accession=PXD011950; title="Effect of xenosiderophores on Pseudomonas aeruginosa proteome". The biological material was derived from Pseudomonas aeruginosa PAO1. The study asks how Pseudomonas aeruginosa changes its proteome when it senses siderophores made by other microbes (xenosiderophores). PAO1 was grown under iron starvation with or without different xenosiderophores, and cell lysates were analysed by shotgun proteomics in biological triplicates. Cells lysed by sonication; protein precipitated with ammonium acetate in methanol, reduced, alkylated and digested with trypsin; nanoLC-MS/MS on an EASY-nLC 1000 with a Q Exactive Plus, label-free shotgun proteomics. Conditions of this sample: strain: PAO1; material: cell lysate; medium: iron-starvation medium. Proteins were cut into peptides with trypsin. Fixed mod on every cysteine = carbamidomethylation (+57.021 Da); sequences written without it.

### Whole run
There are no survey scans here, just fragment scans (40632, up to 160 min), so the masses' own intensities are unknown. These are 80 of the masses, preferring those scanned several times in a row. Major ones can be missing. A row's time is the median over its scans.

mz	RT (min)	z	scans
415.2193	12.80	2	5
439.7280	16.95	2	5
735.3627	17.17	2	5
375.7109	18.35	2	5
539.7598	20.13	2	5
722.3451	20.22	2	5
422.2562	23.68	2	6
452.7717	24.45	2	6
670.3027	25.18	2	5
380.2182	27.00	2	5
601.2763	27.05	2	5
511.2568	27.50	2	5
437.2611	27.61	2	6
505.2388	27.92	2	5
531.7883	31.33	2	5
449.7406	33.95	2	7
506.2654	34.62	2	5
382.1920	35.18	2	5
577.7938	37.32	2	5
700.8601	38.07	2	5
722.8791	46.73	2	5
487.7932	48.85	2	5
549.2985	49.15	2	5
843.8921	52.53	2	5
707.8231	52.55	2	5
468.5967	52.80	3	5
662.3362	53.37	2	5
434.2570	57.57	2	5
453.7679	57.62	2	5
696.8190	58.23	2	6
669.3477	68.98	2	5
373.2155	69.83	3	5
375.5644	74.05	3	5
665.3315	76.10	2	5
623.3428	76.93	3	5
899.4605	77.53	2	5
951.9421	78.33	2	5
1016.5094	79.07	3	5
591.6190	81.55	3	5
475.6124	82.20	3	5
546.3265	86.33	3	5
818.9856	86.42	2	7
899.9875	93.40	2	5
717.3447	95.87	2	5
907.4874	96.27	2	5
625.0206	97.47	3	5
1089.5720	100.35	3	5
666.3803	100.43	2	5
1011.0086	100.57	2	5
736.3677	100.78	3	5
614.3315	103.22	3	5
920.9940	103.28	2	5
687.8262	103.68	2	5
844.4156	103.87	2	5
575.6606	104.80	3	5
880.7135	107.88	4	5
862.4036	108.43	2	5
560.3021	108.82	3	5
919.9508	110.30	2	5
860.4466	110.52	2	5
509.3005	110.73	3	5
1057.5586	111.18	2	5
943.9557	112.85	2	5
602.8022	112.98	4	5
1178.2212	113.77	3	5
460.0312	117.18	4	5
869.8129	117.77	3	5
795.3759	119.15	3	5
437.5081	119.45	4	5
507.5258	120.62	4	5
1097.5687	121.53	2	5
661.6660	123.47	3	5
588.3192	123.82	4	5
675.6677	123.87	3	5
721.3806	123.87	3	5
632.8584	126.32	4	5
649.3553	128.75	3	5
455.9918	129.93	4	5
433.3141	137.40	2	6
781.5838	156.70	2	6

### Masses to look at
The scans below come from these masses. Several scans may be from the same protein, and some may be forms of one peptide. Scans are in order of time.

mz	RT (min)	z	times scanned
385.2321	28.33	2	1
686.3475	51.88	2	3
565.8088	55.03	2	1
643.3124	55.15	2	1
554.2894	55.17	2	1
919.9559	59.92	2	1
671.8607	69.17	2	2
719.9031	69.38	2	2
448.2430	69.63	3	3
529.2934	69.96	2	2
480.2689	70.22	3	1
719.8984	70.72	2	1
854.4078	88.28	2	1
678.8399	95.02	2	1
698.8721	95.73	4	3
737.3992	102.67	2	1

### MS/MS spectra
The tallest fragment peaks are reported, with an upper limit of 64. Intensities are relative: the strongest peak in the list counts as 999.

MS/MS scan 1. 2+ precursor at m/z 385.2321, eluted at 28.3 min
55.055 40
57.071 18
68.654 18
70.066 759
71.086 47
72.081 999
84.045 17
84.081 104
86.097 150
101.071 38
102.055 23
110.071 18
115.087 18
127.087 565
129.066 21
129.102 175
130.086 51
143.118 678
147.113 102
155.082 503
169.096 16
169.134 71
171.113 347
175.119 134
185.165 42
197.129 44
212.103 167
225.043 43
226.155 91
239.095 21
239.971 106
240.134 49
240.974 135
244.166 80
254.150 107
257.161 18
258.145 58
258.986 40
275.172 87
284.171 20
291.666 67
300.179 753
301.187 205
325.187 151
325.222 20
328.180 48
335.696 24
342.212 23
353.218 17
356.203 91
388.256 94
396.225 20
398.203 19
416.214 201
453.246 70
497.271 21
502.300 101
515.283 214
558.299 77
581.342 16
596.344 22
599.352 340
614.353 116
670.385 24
Proposed sequence: VAPNIQK
Confidence: 99%
Protein: Dihydroxy-acid dehydratase (ilvD, Q9I6E0)
Fragment ions:
147.113  y1+
275.172  y2+
388.256  y3+
502.300  y4+
599.352  y5+
300.179  y5++
670.385  y6+
335.696  y6++
171.113  b2+
129.102  y1-H2O+
130.086  y1-NH3+
257.161  y2-H2O+
258.145  y2-NH3+
291.666  y5-NH3++
143.118  a2+
169.096  AP internal
212.103  PN internal
325.187  PNI internal
396.225  APNI internal
453.246  PNIQ internal
70.066  imm(P)
72.081  imm(V)
84.045  imm(Q-NH3)
84.081  imm(K-NH3)
86.097  imm(L/I)
101.071  imm(Q)

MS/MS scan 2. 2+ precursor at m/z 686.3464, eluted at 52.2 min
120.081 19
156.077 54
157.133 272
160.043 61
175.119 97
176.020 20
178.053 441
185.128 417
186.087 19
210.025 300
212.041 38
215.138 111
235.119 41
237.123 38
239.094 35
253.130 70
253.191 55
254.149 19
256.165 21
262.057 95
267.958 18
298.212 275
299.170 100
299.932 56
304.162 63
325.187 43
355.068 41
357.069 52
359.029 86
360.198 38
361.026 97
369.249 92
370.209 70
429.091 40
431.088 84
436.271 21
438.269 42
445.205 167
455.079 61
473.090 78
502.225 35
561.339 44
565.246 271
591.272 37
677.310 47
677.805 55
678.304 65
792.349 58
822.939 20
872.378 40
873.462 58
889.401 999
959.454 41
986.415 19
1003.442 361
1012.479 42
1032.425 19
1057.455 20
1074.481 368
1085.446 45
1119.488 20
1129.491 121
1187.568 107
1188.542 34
Proposed sequence: AIIANPNSSAEER
Confidence: 99%
Protein: Small ribosomal subunit protein uS14 (rpsN, Q9HWE8)
Fragment ions:
175.119  y1+
304.162  y2+
591.272  y5+
678.304  y6+
792.349  y7+
889.401  y8+
445.205  y8++
1003.442  y9+
502.225  y9++
1074.481  y10+
1187.568  y11+
185.128  b2+
298.212  b3+
369.249  b4+
872.378  y8-NH3+
986.415  y9-NH3+
1057.455  y10-NH3+
157.133  a2+
186.087  AN internal
299.170  IAN internal

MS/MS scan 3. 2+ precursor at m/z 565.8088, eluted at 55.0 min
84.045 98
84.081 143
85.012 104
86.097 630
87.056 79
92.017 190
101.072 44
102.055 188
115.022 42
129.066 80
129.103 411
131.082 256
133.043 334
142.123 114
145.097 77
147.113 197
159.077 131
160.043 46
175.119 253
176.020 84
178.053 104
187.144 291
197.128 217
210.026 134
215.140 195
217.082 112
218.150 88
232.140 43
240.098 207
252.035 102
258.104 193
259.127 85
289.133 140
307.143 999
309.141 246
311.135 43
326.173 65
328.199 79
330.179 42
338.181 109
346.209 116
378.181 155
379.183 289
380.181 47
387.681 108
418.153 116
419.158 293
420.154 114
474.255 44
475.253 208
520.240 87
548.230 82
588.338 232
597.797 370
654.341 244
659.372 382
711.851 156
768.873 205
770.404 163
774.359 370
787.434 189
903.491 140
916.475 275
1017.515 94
Proposed sequence: LTEQALEQAK
Confidence: 99%
Protein: DUF4398 domain-containing protein (PA2901, Q9HZU6)
Fragment ions:
147.113  y1+
218.150  y2+
346.209  y3+
475.253  y4+
588.338  y5+
659.372  y6+
787.434  y7+
916.475  y8+
1017.515  y9+
215.140  b2+
129.103  y1-H2O+
328.199  y3-H2O+
770.404  y7-NH3+
197.128  b2-H2O+
326.173  b3-H2O+
187.144  a2+
84.045  imm(E-H2O)
84.081  imm(K-NH3)
86.097  imm(L/I)
101.072  imm(Q)
102.055  imm(E)

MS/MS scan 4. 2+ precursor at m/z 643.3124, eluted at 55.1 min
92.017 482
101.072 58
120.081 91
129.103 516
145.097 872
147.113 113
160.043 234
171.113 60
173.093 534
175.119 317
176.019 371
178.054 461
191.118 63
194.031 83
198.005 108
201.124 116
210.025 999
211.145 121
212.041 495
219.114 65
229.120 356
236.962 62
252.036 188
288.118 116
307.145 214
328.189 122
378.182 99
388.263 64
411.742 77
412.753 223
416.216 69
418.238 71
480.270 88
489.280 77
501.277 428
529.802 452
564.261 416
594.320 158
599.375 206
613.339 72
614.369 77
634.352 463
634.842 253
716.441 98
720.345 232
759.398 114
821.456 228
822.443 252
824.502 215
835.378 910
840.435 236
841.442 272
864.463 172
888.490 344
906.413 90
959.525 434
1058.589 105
Proposed sequence: no peptide assigned
Seems to contain ions of: VEVAGDKVNVTR/2 at m/z 643.86, with y1+ 175.119, b2+ 229.120, b3+ 328.189, y4+ 489.280, y6+ 716.441, y8+ 888.490, y9+ 959.525, y10+ 1058.589

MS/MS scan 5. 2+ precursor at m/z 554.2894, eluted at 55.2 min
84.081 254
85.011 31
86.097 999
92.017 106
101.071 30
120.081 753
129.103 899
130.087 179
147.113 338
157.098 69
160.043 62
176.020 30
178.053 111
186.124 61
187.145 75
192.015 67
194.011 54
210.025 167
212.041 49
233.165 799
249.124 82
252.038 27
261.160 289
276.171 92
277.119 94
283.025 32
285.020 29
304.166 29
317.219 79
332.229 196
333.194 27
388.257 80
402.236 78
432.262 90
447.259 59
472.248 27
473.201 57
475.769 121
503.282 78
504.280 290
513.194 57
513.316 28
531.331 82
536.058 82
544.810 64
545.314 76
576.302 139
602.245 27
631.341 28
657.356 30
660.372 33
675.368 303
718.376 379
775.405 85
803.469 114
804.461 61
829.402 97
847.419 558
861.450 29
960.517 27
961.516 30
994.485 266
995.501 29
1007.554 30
Proposed sequence: IFESQDAAVK
Confidence: 99%
Protein: Dihydroxy-acid dehydratase (ilvD, Q9I6E0)
Fragment ions:
147.113  y1+
317.219  y3+
388.257  y4+
503.282  y5+
631.341  y6+
718.376  y7+
847.419  y8+
994.485  y9+
261.160  b2+
129.103  y1-H2O+
130.087  y1-NH3+
829.402  y8-H2O+
233.165  a2+
249.124  FE-CO internal
277.119  FE internal
84.081  imm(K-NH3)
86.097  imm(L/I)
101.071  imm(Q)
120.081  imm(F)
Probably mixed in: VGFKVEDGKK/2 at m/z 553.81, with b2+ 157.098, b3+ 304.166, y3+ 332.229, b4+ 432.262, y4+ 447.259, b5+ 531.331, y5+ 576.302, b6+ 660.372, y6+ 675.368, b7+ 775.405, y7+ 803.469, b9+ 960.517, y9+ 1007.554

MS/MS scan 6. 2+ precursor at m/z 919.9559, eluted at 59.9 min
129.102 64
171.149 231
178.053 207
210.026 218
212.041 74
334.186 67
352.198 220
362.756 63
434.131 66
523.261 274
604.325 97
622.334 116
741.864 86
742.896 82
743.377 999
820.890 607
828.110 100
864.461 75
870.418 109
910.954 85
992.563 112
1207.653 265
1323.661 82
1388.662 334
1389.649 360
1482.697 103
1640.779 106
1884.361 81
Proposed sequence: VVGTCDGGTKEIVYQRG
Confidence: 99%
Protein: DUF1161 domain-containing protein (PA0039, Q9I793)
Fragment ions:
523.261  y4+
622.334  y5+
864.461  y7+
992.563  y8+
1207.653  y11+
604.325  y11++
1482.697  y13+
741.864  y13++
1640.779  y15+
820.890  y15++
870.418  y16++
171.149  a2+
910.954  precursor-H2O++

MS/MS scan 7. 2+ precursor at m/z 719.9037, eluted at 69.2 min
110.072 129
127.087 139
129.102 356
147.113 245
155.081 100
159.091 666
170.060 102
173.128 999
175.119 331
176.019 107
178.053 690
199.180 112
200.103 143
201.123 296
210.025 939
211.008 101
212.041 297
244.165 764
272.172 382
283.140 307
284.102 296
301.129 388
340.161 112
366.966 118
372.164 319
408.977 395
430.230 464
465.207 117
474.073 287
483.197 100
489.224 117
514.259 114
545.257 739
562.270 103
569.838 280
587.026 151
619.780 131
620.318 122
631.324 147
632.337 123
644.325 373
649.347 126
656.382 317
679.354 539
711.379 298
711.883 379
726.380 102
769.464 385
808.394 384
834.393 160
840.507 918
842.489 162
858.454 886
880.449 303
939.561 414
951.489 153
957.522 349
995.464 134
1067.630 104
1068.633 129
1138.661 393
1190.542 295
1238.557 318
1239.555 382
Proposed sequence: WNAQVALQKQPR
Confidence: 90%
Protein: Small ribosomal subunit protein uS14 (rpsN, Q9HWE8)
Fragment ions:
175.119  y1+
272.172  y2+
656.382  y5+
769.464  y6+
840.507  y7+
939.561  y8+
1067.630  y9+
1138.661  y10+
569.838  y10++
301.129  b2+
372.164  b3+
284.102  b2-NH3+
483.197  b4-NH3+
711.379  precursor-NH3++
159.091  imm(W)
711.883  precursor-NH3++ 13C
1068.633  y9+ 13C

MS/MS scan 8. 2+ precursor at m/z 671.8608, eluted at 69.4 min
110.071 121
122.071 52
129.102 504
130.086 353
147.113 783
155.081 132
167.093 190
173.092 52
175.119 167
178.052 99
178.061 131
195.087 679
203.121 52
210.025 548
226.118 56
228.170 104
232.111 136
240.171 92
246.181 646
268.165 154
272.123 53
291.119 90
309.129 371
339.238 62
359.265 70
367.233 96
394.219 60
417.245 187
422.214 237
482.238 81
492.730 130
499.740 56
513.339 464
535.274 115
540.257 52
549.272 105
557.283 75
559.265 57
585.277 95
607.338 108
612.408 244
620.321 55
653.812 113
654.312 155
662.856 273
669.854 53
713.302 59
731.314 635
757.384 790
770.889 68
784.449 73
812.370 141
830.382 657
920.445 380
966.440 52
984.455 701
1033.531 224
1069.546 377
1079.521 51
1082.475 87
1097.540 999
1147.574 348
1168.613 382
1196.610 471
Proposed sequence: EAAMRGDVPGLVK
Confidence: 99%
Protein: Small ribosomal subunit protein uS14 (rpsN, Q9HWE8)
Fragment ions:
147.113  y1+
246.181  y2+
359.265  y3+
513.339  y5+
612.408  y6+
784.449  y8+
607.338  y12++
272.123  b3+
559.265  b5+
731.314  b7+
830.382  b8+
984.455  b10+
492.730  b10++
1097.540  b11+
549.272  b11++
1196.610  b12+
129.102  y1-H2O+
130.086  y1-NH3+
228.170  y2-H2O+
713.302  b7-H2O+
812.370  b8-H2O+
966.440  b10-H2O+
1079.521  b11-H2O+
173.092  a2+
1069.546  a11+
1168.613  a12+
662.856  precursor-H2O++
155.081  PG internal
268.165  PGL internal
367.233  VPGL internal

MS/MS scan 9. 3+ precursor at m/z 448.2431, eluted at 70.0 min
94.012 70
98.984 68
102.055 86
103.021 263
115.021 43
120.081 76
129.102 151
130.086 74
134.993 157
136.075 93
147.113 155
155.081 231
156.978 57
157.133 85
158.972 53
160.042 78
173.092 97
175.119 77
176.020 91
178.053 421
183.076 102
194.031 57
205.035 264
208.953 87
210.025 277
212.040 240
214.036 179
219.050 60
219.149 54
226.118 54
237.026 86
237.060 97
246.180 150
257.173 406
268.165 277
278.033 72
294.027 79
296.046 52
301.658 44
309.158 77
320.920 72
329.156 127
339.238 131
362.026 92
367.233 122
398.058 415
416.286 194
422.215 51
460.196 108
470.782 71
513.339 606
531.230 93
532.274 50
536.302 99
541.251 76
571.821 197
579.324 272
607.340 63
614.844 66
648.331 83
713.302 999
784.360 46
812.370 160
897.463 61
Same neutral mass as scan 8, at another charge. The peaks in common include that scan's y1+, y2+, y5+ and y12++.
Proposed sequence: EAAMRGDVPGLVK
Confidence: 99%
Protein: Small ribosomal subunit protein uS14 (rpsN, Q9HWE8)
Fragment ions:
147.113  y1+
246.180  y2+
416.286  y4+
513.339  y5+
257.173  y5++
470.782  y9++
536.302  y10++
571.821  y11++
607.340  y12++
129.102  y1-H2O+
130.086  y1-NH3+
183.076  b2-H2O+
541.251  b5-H2O+
713.302  b7-H2O+
812.370  b8-H2O+
102.055  a1+
173.092  a2+
268.165  PGL internal
329.156  RGD internal
367.233  VPGL internal
460.196  MRGD internal

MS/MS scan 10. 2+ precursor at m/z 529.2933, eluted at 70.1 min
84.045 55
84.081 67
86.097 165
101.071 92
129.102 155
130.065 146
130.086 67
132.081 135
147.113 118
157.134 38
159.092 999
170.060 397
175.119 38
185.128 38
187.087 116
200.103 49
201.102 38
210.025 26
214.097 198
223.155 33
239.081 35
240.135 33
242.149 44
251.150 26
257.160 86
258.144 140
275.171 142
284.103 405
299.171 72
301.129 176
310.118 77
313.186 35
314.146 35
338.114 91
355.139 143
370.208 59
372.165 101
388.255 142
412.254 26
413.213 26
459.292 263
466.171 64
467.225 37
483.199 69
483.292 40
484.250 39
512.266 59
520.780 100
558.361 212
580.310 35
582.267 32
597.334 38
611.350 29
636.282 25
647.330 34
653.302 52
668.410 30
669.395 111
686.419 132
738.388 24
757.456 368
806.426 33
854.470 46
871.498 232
Compared with scan 7, this peptide measures about 381.22 Da lighter. The peaks in common include that scan's b2+ and b3+. Shifted by that mass: that scan's y7+ to 459.292 (y4+ here), y9+ to 686.419 (y6+ here), y10+ to 757.456 (y7+ here).
Proposed sequence: WNAQVALQK
Confidence: 99%
Protein: Small ribosomal subunit protein uS14 (rpsN, Q9HWE8)
Fragment ions:
147.113  y1+
275.171  y2+
388.255  y3+
459.292  y4+
558.361  y5+
686.419  y6+
757.456  y7+
871.498  y8+
301.129  b2+
372.165  b3+
129.102  y1-H2O+
130.086  y1-NH3+
257.160  y2-H2O+
258.144  y2-NH3+
669.395  y6-NH3+
854.470  y8-NH3+
284.103  b2-NH3+
355.139  b3-NH3+
483.199  b4-NH3+
582.267  b5-NH3+
653.302  b6-NH3+
520.780  precursor-NH3++
157.134  AL-CO internal
185.128  AL internal
200.103  AQ internal
242.149  LQ internal
299.171  AQV internal
313.186  ALQ internal
314.146  NAQ internal
370.208  AQVA internal
412.254  QVAL internal
413.213  NAQV internal
84.045  imm(Q-NH3)
84.081  imm(K-NH3)
86.097  imm(L/I)
101.071  imm(Q)
159.092  imm(W)

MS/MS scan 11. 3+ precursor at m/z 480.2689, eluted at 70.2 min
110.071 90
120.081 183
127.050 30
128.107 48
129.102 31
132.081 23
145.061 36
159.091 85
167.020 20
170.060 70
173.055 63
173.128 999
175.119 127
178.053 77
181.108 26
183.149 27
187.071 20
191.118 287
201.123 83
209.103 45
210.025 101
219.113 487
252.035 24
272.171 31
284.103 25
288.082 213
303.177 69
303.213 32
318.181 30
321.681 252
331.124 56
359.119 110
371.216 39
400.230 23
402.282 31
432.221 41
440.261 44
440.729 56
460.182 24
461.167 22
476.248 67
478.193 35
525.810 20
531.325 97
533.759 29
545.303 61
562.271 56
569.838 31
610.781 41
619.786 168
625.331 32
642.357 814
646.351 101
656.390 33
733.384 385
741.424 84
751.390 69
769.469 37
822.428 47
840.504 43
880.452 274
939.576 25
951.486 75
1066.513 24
The same neutral mass as scan 7, in a different charge state. The peaks in common include scan 7's y1+, y2+, y5+, y6+, y7+, y8+ and y10++.
Proposed sequence: WNAQVALQKQPR
Confidence: 90%
Protein: Small ribosomal subunit protein uS14 (rpsN, Q9HWE8)
Fragment ions:
175.119  y1+
272.171  y2+
400.230  y3+
656.390  y5+
769.469  y6+
840.504  y7+
939.576  y8+
569.838  y10++
525.810  y9-NH3++
284.103  b2-NH3+
159.091  imm(W)

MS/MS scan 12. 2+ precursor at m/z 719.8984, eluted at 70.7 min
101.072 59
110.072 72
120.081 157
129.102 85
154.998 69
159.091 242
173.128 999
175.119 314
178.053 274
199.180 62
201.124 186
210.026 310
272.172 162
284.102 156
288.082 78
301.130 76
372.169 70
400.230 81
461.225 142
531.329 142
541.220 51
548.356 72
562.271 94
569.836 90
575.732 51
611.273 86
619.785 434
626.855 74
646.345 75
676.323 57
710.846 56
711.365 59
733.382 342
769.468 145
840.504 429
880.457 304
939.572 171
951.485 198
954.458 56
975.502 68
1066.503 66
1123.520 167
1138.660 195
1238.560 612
Same neutral mass as scan 11, at another charge. Recurring here: scan 11's y1+, y2+, y3+, y6+, y7+, y8+ and y10++.
Proposed sequence: WNAQVALQKQPR
Confidence: 99%
Protein: Small ribosomal subunit protein uS14 (rpsN, Q9HWE8)
Fragment ions:
175.119  y1+
272.172  y2+
400.230  y3+
769.468  y6+
840.504  y7+
939.572  y8+
1138.660  y10+
569.836  y10++
626.855  y11++
301.130  b2+
372.169  b3+
284.102  b2-NH3+
101.072  imm(Q)
159.091  imm(W)

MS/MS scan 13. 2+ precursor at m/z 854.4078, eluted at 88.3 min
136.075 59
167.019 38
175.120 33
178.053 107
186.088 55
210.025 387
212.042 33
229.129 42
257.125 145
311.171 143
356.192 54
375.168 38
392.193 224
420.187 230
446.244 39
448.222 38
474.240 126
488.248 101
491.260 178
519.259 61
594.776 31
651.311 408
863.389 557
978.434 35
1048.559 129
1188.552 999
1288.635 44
Proposed sequence: unidentified
Seems to contain ions of: AGGAYVPLDPDYPSER/2 at m/z 853.91, with y1+ 175.120, b3+ 186.088, b4+ 257.125, b5+ 420.187, y4+ 488.248, b6+ 519.259, y5+ 651.311, y7+ 863.389, y10+ 1188.552

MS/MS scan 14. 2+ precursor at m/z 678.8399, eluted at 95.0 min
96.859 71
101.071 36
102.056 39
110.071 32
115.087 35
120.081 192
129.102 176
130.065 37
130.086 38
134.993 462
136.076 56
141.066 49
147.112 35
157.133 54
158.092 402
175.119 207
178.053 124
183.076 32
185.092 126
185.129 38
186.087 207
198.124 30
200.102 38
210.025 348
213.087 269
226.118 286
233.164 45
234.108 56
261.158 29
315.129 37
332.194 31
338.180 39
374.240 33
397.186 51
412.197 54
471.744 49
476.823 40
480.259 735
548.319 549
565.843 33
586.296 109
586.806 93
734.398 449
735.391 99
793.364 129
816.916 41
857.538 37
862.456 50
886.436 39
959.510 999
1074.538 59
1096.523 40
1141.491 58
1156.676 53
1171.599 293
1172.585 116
Proposed sequence: NAPDPQWPLYR
Confidence: 99%
Protein: Deoxyguanosinetriphosphate triphosphohydrolase-like protein (dgt2, Q9HZG5)
Fragment ions:
175.119  y1+
338.180  y2+
548.319  y4+
734.398  y5+
862.456  y6+
959.510  y7+
480.259  y7++
1074.538  y8+
1171.599  y9+
586.296  y9++
186.087  b2+
471.744  y7-NH3++
158.092  a2+
185.092  PD-CO internal
198.124  PQ-CO internal
213.087  PD internal
226.118  PQ internal
412.197  PQW internal
101.071  imm(Q)
136.076  imm(Y)

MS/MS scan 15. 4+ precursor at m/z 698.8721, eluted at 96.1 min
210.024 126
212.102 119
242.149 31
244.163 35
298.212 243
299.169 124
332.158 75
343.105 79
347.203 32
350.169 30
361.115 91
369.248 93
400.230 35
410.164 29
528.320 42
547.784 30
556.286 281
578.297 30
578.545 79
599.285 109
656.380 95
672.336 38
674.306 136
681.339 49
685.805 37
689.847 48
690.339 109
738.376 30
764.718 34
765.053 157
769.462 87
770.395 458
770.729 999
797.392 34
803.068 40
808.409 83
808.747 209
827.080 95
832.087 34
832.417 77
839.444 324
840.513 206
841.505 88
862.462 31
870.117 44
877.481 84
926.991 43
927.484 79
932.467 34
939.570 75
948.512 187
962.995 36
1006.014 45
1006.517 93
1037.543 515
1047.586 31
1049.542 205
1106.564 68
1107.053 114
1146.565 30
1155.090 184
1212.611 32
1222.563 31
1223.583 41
Proposed sequence: AIIANPNSSAEERWNAQVALQKQPR at M+1
Confidence: 95%
Protein: Small ribosomal subunit protein uS14 (rpsN, Q9HWE8)
Fragment ions:
400.230  y3+
528.320  y4+
656.380  y5+
769.462  y6+
840.513  y7+
939.570  y8+
862.462  y14++
926.991  y15++
1006.014  y17++
1049.542  y18++
1106.564  y19++
1155.090  y20++
808.409  y21+++
832.087  y22+++
298.212  b3+
369.248  b4+
1146.565  y20-NH3++
299.169  IAN internal
808.747  y21+++ 13C
832.417  y22+++ 13C
1006.517  y17++ 13C

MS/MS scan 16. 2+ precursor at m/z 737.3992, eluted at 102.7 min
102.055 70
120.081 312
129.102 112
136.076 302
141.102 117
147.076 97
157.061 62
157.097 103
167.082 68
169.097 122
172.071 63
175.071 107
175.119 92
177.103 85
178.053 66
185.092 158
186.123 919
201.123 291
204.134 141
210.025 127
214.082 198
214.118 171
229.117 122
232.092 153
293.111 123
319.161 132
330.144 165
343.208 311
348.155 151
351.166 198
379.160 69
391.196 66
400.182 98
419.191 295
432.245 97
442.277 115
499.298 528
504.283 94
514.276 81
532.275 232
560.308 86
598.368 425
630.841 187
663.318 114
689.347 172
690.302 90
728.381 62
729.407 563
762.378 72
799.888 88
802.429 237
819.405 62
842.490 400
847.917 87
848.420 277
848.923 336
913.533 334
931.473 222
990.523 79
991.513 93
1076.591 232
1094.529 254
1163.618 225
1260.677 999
Proposed sequence: NVPSYALMVGVPAR
Confidence: 99%
Protein: UDP-2-acetamido-3-amino-2,3-dideoxy-D-glucuronate N-acetyltransferase (wbpD, G3XD01)
Fragment ions:
175.119  y1+
343.208  y3+
442.277  y4+
499.298  y5+
598.368  y6+
729.407  y7+
842.490  y8+
913.533  y9+
1076.591  y10+
1163.618  y11+
1260.677  y12+
630.841  y12++
214.118  b2+
186.123  a2+
129.102  VG-CO internal
141.102  PA-CO internal
157.097  VG internal
167.082  PS-H2O internal
169.097  PA internal
185.092  PS internal
330.144  PSY-H2O internal
348.155  PSY internal
419.191  PSYA internal
532.275  PSYAL internal
663.318  PSYALM internal
136.076  imm(Y)
Probably mixed in: SSGFYELEQLDGK/2 at m/z 736.85, with b2+ 175.071, y2+ 204.134, b3+ 232.092, y3+ 319.161, b4+ 379.160, y4+ 432.245, y6+ 689.347, y7+ 802.429, y8+ 931.473, y9+ 1094.529

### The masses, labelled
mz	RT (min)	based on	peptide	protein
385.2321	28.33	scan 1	VAPNIQK	ilvD
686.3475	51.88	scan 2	AIIANPNSSAEER	rpsN
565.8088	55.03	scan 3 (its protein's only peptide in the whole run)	LTEQALEQAK	DUF4398 domain-containing protein (Q9HZU6) (rests on one peptide)
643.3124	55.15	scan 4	not assigned	-
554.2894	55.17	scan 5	IFESQDAAVK	ilvD
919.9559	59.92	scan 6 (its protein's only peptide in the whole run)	VVGTCDGGTKEIVYQRG	DUF1161 domain-containing protein (Q9I793) (rests on one peptide)
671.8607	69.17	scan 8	EAAMRGDVPGLVK	rpsN
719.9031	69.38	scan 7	WNAQVALQKQPR	rpsN
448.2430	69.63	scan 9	EAAMRGDVPGLVK	rpsN
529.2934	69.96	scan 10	WNAQVALQK	rpsN
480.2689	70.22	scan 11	WNAQVALQKQPR	rpsN
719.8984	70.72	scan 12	WNAQVALQKQPR	rpsN
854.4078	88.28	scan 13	not assigned	-
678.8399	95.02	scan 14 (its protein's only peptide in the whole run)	NAPDPQWPLYR	dgt2 (rests on one peptide)
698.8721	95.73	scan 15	AIIANPNSSAEERWNAQVALQKQPR at M+1	rpsN
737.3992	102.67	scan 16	NVPSYALMVGVPAR	wbpD

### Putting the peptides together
- Scans 1 and 5: 2 peptides of Dihydroxy-acid dehydratase (ilvD, Q9I6E0). These scans cover residues 312-318 and 452-461 of its 612 residues.
- Scans 2, 7, 8, 9, 10, 11, 12 and 15: 5 peptides of Small ribosomal subunit protein uS14 (rpsN, Q9HWE8). These scans cover residues 29-53 and 86-98 of its 101 residues.